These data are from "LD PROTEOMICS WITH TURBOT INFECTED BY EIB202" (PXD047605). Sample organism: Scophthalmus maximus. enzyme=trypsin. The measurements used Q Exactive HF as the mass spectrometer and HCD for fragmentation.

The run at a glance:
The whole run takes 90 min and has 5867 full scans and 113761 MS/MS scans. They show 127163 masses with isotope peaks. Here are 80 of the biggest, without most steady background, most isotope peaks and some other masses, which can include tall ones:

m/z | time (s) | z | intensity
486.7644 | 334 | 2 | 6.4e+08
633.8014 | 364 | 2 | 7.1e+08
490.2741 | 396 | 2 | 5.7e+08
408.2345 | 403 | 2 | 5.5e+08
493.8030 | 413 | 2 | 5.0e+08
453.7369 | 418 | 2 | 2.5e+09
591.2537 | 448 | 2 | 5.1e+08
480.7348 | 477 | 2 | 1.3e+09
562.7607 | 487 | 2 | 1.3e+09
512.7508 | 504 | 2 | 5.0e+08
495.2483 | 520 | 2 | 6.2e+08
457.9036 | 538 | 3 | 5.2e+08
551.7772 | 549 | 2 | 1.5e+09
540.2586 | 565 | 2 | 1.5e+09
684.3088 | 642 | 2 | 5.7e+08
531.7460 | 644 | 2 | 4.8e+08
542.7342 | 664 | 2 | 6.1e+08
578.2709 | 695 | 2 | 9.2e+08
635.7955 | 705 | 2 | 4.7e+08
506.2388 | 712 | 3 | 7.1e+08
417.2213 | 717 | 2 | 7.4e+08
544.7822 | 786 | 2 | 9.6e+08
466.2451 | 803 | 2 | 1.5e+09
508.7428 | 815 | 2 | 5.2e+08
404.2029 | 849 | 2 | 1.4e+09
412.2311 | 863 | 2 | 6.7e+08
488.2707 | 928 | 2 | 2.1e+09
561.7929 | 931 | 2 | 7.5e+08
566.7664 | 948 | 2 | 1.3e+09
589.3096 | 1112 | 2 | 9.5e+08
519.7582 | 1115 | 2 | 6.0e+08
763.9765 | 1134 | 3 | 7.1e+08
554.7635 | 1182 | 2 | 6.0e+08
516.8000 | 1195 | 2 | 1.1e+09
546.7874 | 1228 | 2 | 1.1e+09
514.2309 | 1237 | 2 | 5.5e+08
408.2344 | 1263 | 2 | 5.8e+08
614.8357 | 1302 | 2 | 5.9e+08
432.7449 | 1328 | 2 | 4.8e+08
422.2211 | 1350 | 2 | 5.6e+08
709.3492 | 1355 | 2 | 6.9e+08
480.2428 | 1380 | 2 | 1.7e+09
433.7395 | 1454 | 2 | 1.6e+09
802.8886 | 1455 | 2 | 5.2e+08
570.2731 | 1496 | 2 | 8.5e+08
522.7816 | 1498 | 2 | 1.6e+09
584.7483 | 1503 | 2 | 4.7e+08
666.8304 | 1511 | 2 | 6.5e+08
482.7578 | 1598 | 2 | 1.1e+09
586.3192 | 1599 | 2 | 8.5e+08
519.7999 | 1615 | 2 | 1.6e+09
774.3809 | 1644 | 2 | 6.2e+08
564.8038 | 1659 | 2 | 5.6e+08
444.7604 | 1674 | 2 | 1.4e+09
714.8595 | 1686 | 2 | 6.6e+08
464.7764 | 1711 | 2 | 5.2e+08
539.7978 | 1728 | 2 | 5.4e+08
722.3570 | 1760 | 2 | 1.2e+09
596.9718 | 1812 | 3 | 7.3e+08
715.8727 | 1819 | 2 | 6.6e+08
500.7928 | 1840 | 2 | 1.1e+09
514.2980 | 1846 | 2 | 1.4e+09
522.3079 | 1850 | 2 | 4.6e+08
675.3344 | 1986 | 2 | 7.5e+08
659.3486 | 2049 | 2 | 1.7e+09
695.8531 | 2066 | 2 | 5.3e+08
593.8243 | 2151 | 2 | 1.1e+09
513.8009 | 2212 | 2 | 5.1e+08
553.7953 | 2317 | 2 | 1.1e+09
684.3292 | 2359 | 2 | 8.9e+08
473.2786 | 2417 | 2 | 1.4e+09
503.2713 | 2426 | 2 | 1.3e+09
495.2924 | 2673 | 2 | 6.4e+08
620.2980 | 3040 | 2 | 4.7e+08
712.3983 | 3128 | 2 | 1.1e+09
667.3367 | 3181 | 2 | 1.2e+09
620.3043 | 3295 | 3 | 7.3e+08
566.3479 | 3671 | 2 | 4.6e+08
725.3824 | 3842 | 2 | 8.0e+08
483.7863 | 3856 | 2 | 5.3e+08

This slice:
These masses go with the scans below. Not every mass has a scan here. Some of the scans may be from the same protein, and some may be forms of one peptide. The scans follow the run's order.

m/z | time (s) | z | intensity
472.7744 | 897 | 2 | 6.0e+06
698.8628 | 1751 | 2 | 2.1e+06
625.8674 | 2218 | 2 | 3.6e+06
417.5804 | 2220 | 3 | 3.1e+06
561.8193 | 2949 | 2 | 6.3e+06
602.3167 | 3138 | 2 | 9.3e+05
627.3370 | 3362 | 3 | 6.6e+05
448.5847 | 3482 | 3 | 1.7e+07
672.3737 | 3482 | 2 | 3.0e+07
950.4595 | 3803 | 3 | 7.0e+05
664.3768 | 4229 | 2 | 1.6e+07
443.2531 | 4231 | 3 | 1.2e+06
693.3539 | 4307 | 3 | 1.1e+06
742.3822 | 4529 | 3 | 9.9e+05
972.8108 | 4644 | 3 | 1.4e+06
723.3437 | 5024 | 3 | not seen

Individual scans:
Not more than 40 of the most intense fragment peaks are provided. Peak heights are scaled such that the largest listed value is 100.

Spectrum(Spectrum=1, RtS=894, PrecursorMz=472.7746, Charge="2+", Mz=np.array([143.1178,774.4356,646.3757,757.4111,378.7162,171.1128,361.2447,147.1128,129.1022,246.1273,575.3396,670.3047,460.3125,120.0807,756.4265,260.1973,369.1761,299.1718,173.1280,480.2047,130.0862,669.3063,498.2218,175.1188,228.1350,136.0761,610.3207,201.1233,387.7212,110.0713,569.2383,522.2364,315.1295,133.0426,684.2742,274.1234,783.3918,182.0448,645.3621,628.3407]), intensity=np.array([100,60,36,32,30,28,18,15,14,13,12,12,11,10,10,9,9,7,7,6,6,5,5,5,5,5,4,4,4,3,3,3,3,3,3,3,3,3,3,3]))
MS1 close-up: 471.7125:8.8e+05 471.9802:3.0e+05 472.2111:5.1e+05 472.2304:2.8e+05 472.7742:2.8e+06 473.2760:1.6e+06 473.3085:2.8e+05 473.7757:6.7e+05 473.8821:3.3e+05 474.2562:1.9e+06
Labelled peaks: y1-H2O 129.10; y1-NH3 130.09; a2 143.12; y1 147.11; b2 171.11; internal VT-CO 173.13; internal VT 201.12; internal VQ 228.14; y2 260.20; b3 299.17; internal QAD 315.13; y3 361.24; y7-H2O(2+) 378.72; y7(2+) 387.72; y4 460.31; y5 575.34; y6 646.38; y7-H2O 756.43; y7-NH3 757.41; y7 774.44
Best match: AVQADVTLK
Confidence: 99%
Other possibilities: none in contention

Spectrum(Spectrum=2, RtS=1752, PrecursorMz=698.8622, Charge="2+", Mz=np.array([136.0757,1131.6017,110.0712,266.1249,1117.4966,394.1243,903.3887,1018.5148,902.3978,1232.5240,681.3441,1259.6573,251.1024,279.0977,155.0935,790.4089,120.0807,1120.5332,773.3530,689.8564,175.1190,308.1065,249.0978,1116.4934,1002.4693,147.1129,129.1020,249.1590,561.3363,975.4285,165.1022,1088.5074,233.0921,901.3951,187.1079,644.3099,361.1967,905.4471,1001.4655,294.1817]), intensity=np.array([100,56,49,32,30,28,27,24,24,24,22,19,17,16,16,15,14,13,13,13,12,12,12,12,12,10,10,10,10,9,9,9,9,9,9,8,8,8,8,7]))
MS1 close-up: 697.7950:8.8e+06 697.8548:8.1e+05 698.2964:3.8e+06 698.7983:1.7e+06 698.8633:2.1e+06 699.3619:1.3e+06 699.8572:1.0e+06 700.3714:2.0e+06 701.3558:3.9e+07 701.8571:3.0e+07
Labelled peaks: immonium H 110.07; y1 175.12; b2-NH3 249.10; b2 266.12; b3-H2O 361.20; y5 561.34; prec-H2O(2+) 689.86; y7 790.41; y9 1018.51; y10 1131.60; y11 1259.66
Best match: HQLDINDLSSVR
Confidence: 99%
Other possibilities: none in contention

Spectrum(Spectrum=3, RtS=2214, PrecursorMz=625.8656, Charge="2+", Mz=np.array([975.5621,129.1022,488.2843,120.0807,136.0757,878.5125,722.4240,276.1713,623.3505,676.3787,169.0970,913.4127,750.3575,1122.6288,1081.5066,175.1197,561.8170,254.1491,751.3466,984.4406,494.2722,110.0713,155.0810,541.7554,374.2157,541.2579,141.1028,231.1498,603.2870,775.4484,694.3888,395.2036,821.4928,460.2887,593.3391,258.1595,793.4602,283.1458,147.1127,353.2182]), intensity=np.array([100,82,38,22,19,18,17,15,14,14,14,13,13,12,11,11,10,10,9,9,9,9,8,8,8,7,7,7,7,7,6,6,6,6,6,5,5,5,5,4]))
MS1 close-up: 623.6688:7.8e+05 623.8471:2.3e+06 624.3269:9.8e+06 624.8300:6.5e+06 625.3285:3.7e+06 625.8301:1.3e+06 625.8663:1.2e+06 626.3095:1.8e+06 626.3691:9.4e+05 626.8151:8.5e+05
Labelled peaks: immonium F 120.08; immonium Y 136.08; internal PG 155.08; y1 175.12; internal PGV 254.15; b2-H2O 258.16; b2 276.17; internal PGVV 353.22; y4 460.29; y9(2+) 488.28; y10(2+) 561.82; y5 623.35; y6 722.42; y7 821.49; y8 878.51; y9 975.56; y10 1122.63
Best match: KFPGVVYLTAR
Confidence: 99%
Other possibilities: none in contention
Probable second peptide in the scan: VSHAVVTVPAYFNDAQR/3 at m/z 625.32, with y3 374.22; b4 395.20; b5 494.27; b6 593.34; y5 603.29; b7 694.39; y6 750.36; b8 793.46; y7 913.41; y9 1081.51

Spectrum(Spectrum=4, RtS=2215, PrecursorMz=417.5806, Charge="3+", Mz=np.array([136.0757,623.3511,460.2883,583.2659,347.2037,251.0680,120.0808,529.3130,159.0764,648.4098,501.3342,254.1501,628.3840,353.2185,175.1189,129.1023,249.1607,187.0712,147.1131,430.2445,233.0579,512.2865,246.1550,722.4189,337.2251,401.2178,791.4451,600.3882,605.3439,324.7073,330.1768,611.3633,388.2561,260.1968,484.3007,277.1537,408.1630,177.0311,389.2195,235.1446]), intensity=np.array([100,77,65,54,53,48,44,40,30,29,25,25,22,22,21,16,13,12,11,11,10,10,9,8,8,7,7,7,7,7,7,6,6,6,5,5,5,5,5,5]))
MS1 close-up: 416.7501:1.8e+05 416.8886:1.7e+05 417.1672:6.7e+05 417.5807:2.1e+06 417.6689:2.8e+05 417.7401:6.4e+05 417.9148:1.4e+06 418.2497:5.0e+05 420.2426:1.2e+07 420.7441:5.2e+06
The same neutral mass as scan 3, in a different charge state and at about the same time. The peaks in common include scan 3's y1, y4, y5 and y6.
Labelled peaks: immonium F 120.08; immonium Y 136.08; y1 175.12; y2 246.16; internal YL-CO 249.16; internal PGV 254.15; internal YL 277.15; y3-NH3 330.18; y3 347.20; internal PGVV 353.22; internal FPGV 401.22; b4 430.24; y4 460.29; b5-NH3 512.29; b5 529.31; a6 600.39; y5-H2O 605.34; y5 623.35; b6 628.38; y6 722.42; b7 791.45
Best match: KFPGVVYLTAR
Confidence: 99%
Other possibilities: none in contention

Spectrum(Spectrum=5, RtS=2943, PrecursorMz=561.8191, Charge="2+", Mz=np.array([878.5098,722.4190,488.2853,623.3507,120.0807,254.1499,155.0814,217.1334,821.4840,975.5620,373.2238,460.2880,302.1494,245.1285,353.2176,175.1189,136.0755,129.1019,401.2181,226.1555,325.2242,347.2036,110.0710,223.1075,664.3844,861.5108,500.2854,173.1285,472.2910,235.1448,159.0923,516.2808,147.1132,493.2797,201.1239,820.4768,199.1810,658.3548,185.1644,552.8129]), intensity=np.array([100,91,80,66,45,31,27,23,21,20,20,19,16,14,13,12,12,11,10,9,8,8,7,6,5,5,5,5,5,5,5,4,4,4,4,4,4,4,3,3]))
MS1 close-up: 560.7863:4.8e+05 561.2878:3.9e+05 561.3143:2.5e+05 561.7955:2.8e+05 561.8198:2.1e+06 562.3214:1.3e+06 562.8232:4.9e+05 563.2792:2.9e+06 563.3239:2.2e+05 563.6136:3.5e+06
Against scan 3, the neutral mass is about 128.09 Da lighter. The peaks in common include that scan's y1, y4, y5, y6, y7, y8, y9 and y9(2+).
Labelled peaks: immonium F 120.08; immonium Y 136.08; internal PG 155.08; y1 175.12; a2 217.13; b2 245.13; internal PGV 254.15; b3 302.15; y3 347.20; internal PGVV 353.22; a4 373.22; b4 401.22; y4 460.29; a5 472.29; y9(2+) 488.29; b5 500.29; internal PGVVY 516.28; prec-H2O(2+) 552.81; y5 623.35; y6 722.42; y7 821.48; y8 878.51; y9 975.56
Best match: FPGVVYLTAR
Confidence: 99%
Other possibilities: none in contention

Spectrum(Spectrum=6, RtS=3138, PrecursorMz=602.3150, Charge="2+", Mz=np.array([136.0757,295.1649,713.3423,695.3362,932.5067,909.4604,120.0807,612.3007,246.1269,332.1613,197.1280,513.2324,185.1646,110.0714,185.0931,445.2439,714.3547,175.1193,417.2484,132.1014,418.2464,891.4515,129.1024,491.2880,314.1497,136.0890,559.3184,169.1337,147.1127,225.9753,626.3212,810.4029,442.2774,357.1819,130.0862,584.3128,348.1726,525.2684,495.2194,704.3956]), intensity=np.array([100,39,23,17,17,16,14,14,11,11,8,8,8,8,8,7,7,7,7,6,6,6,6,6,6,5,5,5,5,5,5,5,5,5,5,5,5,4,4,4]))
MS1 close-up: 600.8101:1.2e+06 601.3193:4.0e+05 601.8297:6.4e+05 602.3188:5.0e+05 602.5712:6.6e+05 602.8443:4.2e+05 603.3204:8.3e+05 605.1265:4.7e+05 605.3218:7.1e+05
Labelled peaks: y1 132.10; immonium Y 136.08; internal PV-CO 169.13; b2 185.09; internal PV 197.13; y2 295.16; y4 491.29; b6-H2O 495.22; b6 513.23; internal PAEGAV 525.27; b7 612.30; b8-H2O 695.34; b8 713.34; b9 810.40; b10-H2O 891.45; b10 909.46
Best match: SPAEGAVTPVYL
Confidence: 99%
Other possibilities: none in contention

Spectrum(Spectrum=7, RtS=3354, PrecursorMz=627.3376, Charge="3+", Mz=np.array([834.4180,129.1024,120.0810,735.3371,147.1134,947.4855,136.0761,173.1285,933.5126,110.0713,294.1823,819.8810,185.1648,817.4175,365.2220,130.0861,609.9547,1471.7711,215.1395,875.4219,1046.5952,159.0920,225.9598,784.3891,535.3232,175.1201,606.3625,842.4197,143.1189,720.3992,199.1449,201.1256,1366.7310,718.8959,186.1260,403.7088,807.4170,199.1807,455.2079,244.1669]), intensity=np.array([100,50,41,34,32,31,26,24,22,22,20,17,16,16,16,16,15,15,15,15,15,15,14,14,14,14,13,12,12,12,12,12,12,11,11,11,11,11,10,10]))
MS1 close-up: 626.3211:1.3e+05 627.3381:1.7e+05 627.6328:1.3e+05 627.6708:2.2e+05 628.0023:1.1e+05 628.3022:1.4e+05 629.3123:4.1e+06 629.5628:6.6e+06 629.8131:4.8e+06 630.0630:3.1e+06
Labelled peaks: immonium F 120.08; y1-H2O 129.10; y1-NH3 130.09; immonium Y 136.08; y1 147.11; y2 294.18; y3 365.22; y5 535.32; y6 606.36; y7 720.40; b7 735.34; y8-NH3 817.42; y9 933.51; b9 947.49; y10 1046.60
Best match: DKYGGVDVLVNNAGIAFK
Confidence: 99%
Other possibilities: none in contention

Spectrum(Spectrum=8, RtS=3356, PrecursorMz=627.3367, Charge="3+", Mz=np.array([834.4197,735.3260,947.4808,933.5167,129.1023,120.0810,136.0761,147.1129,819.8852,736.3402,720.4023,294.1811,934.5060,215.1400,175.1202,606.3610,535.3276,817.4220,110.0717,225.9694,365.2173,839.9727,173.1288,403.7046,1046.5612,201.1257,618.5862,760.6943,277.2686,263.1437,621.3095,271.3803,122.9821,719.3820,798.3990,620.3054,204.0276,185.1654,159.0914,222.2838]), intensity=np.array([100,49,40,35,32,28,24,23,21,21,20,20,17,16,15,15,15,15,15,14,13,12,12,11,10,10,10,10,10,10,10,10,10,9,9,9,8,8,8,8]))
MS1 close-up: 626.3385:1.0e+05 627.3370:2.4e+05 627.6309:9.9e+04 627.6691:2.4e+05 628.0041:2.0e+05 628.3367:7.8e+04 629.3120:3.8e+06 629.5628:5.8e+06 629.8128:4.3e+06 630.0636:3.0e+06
The same precursor as scan 7 and at about the same time. The peaks in common include that scan's b9, y1, y2, y3, y5, y6, y7 and y9.
Labelled peaks: immonium F 120.08; y1-H2O 129.10; immonium Y 136.08; y1 147.11; y2 294.18; y3 365.22; y5 535.33; y6 606.36; b6 620.31; y7 720.40; b7 735.33; y8-NH3 817.42; y9 933.52; b9 947.48; b10 1046.56
Best match: DKYGGVDVLVNNAGIAFK
Confidence: 99%
Other possibilities: none in contention

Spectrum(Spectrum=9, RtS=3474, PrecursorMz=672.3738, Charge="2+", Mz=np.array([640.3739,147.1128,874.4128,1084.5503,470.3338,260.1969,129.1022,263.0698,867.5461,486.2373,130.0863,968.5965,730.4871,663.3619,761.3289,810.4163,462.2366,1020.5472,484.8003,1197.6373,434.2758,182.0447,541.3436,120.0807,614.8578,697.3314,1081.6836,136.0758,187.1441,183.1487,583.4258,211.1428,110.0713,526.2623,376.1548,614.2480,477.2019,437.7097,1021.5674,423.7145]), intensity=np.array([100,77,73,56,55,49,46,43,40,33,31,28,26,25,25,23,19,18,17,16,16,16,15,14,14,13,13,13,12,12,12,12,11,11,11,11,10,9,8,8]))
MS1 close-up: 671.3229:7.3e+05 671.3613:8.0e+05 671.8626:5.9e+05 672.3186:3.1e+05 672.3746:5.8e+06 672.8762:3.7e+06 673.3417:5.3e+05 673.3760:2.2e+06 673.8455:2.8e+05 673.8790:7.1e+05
Labelled peaks: immonium H 110.07; immonium F 120.08; y1-H2O 129.10; y1-NH3 130.09; y1 147.11; internal LP-CO 183.15; internal LP 211.14; y2 260.20; b2 263.07; b3 376.15; y7(2+) 434.28; b7(2+) 437.71; y4 470.33; b4 477.20; y8(2+) 484.80; b8(2+) 486.24; y9(2+) 541.34; y10(2+) 614.86; prec-CH4SO(2+) 640.37; prec-H2O(2+) 663.36; b6-CH4SO 697.33; y6 730.49; b6 761.33; b7-CH4SO 810.42; y7 867.55; b7 874.41; y8 968.60; b9-CH4SO 1020.55; y9 1081.68; b9 1084.55; b10 1197.64
Best match: DM[Oxidation]LTHFLPIIK
Confidence: 99%
Other possibilities: none in contention

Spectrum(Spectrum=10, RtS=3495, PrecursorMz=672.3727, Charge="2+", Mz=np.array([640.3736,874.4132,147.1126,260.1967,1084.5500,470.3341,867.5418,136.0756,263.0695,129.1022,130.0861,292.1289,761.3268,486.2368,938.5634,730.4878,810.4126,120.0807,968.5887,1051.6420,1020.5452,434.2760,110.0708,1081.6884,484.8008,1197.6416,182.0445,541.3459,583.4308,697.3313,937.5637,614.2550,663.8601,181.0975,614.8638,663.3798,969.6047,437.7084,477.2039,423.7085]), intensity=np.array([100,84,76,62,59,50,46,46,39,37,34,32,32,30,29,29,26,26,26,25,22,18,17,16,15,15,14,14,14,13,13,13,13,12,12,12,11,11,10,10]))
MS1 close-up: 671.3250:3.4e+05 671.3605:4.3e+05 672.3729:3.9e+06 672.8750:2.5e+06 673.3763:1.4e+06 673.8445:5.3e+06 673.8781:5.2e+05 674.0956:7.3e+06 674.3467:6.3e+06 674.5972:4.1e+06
The same precursor as scan 9 and at about the same time. Recurring here: that scan's y6, y7, y7(2+), y8, y8(2+), y9, y9(2+) and y10(2+).
Labelled peaks: immonium H 110.07; immonium F 120.08; y1-H2O 129.10; y1-NH3 130.09; y1 147.11; y2 260.20; b2 263.07; y7(2+) 434.28; b7(2+) 437.71; y4 470.33; b4 477.20; y8(2+) 484.80; b8(2+) 486.24; y9(2+) 541.35; b5 614.26; y10(2+) 614.86; prec-CH4SO(2+) 640.37; prec-NH3(2+) 663.86; b6-CH4SO 697.33; y6 730.49; b6 761.33; b7-CH4SO 810.41; y7 867.54; b7 874.41; y8 968.59; b9-CH4SO 1020.55; y9 1081.69; b9 1084.55; b10 1197.64
Best match: DM[Oxidation]LTHFLPIIK
Confidence: 99%
Other possibilities: none in contention

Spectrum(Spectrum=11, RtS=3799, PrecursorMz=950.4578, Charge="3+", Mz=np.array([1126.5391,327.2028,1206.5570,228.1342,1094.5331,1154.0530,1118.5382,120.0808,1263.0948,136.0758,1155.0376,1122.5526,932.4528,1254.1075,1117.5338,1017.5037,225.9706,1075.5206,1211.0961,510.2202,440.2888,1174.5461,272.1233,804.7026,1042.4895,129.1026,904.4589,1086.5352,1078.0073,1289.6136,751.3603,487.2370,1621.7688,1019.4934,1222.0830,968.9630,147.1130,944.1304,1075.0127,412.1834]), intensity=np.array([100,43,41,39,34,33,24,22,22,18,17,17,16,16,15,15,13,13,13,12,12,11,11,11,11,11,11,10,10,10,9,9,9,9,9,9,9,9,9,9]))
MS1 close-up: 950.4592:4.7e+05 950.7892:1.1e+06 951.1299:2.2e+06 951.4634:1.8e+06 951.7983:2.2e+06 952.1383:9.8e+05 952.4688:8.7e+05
Labelled peaks: immonium F 120.08; b3 272.12; b5-H2O 412.18; y8 904.46; y16(2+) 932.45; y18(2+) 1017.50; y9 1019.49; y19(2+) 1075.01; y19(2+) M+1 1075.52; y20-CH4SO(2+) 1086.54; y20(2+) 1118.54; y21(2+) 1154.05; y23(2+) 1254.11; y24(2+) 1289.61
Best match: EAAASLASDGLTAM[Oxidation]FHQLDIN[Deamidated]DLSSVR
Confidence: 75%
Other possibilities: none in contention

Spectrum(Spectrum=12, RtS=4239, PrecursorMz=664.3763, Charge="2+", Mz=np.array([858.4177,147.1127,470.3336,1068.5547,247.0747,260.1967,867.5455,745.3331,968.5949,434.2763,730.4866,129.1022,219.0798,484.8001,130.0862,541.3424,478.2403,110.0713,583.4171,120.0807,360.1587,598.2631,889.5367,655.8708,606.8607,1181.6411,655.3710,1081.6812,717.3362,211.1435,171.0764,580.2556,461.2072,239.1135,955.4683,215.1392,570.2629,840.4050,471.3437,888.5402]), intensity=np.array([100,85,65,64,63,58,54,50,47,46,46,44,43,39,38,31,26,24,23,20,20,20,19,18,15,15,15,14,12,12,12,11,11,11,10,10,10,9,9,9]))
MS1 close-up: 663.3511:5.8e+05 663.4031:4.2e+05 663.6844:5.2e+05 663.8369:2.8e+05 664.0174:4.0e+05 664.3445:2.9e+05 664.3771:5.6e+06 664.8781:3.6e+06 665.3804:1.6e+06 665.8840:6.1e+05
Against scan 10, the neutral mass is about 15.99 Da lighter. Shared peaks include scan 10's y4, y6, y7, y7(2+), y8, y8(2+), y9 and y9(2+). Moved by the same mass: scan 10's b2 to 247.07, b4 to 461.21, b5 to 598.26, b6 to 745.33, b7 to 858.42.
Labelled peaks: immonium H 110.07; immonium F 120.08; y1-H2O 129.10; y1-NH3 130.09; y1 147.11; internal LP 211.14; internal LT 215.14; a2 219.08; internal TH 239.11; b2 247.07; y2 260.20; b3 360.16; y7(2+) 434.28; b4 461.21; y4 470.33; b8(2+) 478.24; y8(2+) 484.80; y9(2+) 541.34; b5-H2O 580.26; y5 583.42; b5 598.26; y10(2+) 606.86; prec-H2O(2+) 655.37; prec-H2O(2+) M+1 655.87; a6 717.34; y6 730.49; b6 745.33; b7-H2O 840.41; b7 858.42; y7 867.55; b8 955.47; y8 968.59; b9 1068.55; y9 1081.68; b10 1181.64
Best match: DMLTHFLPIIK
Confidence: 99%
Other possibilities: none in contention

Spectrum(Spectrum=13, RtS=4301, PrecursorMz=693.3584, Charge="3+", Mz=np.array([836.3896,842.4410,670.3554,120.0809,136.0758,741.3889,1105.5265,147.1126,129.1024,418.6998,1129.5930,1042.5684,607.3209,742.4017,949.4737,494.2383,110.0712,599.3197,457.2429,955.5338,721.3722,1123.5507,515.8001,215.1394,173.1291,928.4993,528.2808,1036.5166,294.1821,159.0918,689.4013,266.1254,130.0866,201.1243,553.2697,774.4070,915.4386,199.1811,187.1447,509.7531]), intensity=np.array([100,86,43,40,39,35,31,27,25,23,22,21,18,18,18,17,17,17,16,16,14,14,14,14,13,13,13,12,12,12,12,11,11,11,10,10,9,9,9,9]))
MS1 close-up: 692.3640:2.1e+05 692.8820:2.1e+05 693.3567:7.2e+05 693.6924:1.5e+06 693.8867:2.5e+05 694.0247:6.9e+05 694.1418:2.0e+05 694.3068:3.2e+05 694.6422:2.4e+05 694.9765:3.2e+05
Labelled peaks: immonium H 110.07; immonium F 120.08; y1-H2O 129.10; y1-NH3 130.09; immonium Y 136.08; y1 147.11; internal LS-CO 173.13; internal IT-CO 187.14; internal LS 201.12; internal IT 215.14; b2 266.13; y2 294.18; b7(2+) 418.70; y3 457.24; b4 494.24; b9-H2O(2+) 509.75; y4 528.28; b10-H2O(2+) 553.27; y5 599.32; b5 607.32; y6 670.36; b6 721.37; y7 741.39; b7 836.39; y8 842.44; b8 949.47; y9 955.53; b9 1036.52; y10 1042.57; b10-H2O 1105.53; b10 1123.55; y11 1129.59
Best match: HQLDINDLSSITAAAAYFK
Confidence: 99%
Other possibilities: none in contention

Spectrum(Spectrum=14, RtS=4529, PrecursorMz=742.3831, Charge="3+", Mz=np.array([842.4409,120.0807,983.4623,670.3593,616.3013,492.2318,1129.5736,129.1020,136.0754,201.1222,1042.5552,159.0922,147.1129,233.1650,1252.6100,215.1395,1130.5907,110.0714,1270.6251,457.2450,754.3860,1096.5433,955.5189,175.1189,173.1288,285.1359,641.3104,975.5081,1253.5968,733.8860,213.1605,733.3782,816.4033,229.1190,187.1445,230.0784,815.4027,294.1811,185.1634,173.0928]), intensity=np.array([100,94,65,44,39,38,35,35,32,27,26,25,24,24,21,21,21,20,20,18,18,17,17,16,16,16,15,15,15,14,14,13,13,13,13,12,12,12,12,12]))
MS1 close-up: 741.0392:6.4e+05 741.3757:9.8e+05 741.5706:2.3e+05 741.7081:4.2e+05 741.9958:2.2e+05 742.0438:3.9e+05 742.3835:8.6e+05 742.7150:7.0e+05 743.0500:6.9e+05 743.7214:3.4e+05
Against scan 13, this peptide measures about 147.07 Da heavier. The peaks in common include that scan's y1, y2, y3, y6, y8, y9, y10 and y11. Shifted by that mass, divided by the ion's charge: scan 13's b4 to 641.31 (b5 here), b5 to 754.39 (b6 here), b7 to 983.46 (b8 here), b7(2+) to 492.23 (b8(2+) here), b8 to 1096.54 (b9 here).
Labelled peaks: immonium H 110.07; immonium F 120.08; y1-H2O 129.10; immonium Y 136.08; y1 147.11; internal TA 173.09; internal LS-CO 173.13; internal IT-CO 187.14; internal LS 201.12; internal IT 215.14; internal LD 229.12; internal ND 230.08; b2 285.14; y2 294.18; y3 457.25; b8(2+) 492.23; b5 641.31; y6 670.36; b6 754.39; y8 842.44; y9 955.52; b8 983.46; y10 1042.56; b9 1096.54; y11 1129.57; b11-H2O 1252.61; b11-NH3 1253.60; b11 1270.63
Best match: FHQLDINDLSSITAAAAYFK
Confidence: 99%
Other possibilities: none in contention

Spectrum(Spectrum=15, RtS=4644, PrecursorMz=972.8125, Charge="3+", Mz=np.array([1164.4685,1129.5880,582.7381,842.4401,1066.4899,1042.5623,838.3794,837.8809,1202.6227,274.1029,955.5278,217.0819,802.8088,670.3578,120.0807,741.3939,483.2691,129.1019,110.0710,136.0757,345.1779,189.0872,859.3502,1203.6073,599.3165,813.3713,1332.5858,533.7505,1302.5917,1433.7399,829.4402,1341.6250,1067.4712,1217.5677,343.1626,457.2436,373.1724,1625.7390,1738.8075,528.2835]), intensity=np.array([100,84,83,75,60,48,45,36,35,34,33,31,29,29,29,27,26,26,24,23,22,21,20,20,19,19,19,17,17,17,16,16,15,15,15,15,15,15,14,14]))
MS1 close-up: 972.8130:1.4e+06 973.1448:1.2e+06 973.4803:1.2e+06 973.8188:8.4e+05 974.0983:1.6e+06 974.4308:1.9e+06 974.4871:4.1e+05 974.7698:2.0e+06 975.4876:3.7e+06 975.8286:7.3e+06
Relative to scan 14, the neutral mass is about 691.29 Da heavier. Shared peaks include scan 14's y3, y6, y8, y9, y10 and y11. Shifted by that mass, divided by the ion's charge: scan 14's b5 to 1332.59 (b12 here), b8(2+) to 837.88 (b15(2+) here).
Labelled peaks: immonium H 110.07; immonium F 120.08; y1-H2O 129.10; immonium Y 136.08; a2 189.09; b2 217.08; b3 274.10; internal DIN 343.16; a4 345.18; b4 373.17; y3 457.24; y4 528.28; y5 599.32; y6 670.36; y7 741.39; b15(2+) 837.88; b15(2+) M+1 838.38; y8 842.44; y9 955.53; y10 1042.56; y11 1129.59; b11 1217.57; b12 1332.59
Best match: SEGVTAM[Oxidation]FHQLDINDLSSITAAAAYFK
Confidence: 98%
Other possibilities: none in contention

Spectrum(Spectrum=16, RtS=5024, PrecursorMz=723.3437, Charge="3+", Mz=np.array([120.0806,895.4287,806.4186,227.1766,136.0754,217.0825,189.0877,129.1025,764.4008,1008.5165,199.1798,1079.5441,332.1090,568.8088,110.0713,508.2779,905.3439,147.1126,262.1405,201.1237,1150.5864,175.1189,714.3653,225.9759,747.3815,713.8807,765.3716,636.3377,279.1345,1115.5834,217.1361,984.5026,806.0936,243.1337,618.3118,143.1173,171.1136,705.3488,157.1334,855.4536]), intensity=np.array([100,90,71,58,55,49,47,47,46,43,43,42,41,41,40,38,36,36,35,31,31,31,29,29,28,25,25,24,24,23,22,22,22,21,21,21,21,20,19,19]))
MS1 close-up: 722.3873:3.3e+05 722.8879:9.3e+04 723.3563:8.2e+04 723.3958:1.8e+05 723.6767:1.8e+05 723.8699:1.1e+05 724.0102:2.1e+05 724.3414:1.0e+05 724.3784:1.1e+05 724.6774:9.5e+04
Labelled peaks: immonium F 120.08; y1-H2O 129.10; y1 147.11; a2 189.09; internal VT 201.12; b2 217.08; internal EL 243.13; y2 262.14; b3 332.11; y4 508.28; y5 636.34; y6-NH3 747.38; y6 764.40; y7 895.43; b8 905.34; y8 1008.52; y9 1079.54; y10 1150.59
Best match: SEDVTEDELAALMQQFVDK
Confidence: 99%
Other possibilities: none in contention

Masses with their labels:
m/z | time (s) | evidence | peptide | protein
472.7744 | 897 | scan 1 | AVQADVTLK | carbonyl reductase (NADPH) (A0A6A4RYL8)
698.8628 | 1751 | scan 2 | HQLDINDLSSVR | a variant or close relative of carbonyl reductase (NADPH) (A0A6A4RYL8)
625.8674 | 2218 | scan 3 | KFPGVVYLTAR | carbonyl reductase (NADPH) (A0A6A4RYL8)
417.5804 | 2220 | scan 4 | KFPGVVYLTAR | carbonyl reductase (NADPH) (A0A6A4RYL8)
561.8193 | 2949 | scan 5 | FPGVVYLTAR | carbonyl reductase (NADPH) (A0A6A4RYL8)
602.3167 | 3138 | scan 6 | SPAEGAVTPVYL | a variant or close relative of carbonyl reductase (NADPH) (A0A6A4RYL8)
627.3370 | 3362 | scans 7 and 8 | DKYGGVDVLVNNAGIAFK | carbonyl reductase (NADPH) (A0A6A4RYL8)
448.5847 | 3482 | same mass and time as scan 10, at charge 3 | DM[Oxidation]LTHFLPIIK | carbonyl reductase (NADPH) (A0A6A4RYL8)
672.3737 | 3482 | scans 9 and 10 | DM[Oxidation]LTHFLPIIK | carbonyl reductase (NADPH) (A0A6A4RYL8)
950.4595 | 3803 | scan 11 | EAAASLASDGLTAM[Oxidation]FHQLDIN[Deamidated]DLSSVR (uncertain) | a variant or close relative of carbonyl reductase (NADPH) (A0A6A4RYL8), if the peptide is right
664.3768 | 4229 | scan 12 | DMLTHFLPIIK | carbonyl reductase (NADPH) (A0A6A4RYL8)
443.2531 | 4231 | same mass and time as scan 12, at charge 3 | DMLTHFLPIIK | carbonyl reductase (NADPH) (A0A6A4RYL8)
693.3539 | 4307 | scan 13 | HQLDINDLSSITAAAAYFK | carbonyl reductase (NADPH) (A0A6A4RYL8)
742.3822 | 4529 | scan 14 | FHQLDINDLSSITAAAAYFK | carbonyl reductase (NADPH) (A0A6A4RYL8)
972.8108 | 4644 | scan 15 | SEGVTAM[Oxidation]FHQLDINDLSSITAAAAYFK | carbonyl reductase (NADPH) (A0A6A4RYL8)
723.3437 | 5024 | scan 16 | SEDVTEDELAALMQQFVDK | a variant or close relative of carbonyl reductase (NADPH) (A0A6A4RYL8)

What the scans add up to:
- Scans 1, 2, 3, 4, 5, 6, 7, 8, 9, 10, 12, 13, 14, 15 and 16: 11 peptides of carbonyl reductase (NADPH) (F2P81_020717, A0A6A4RYL8) or of its close relatives. Scan 11 may belong here too.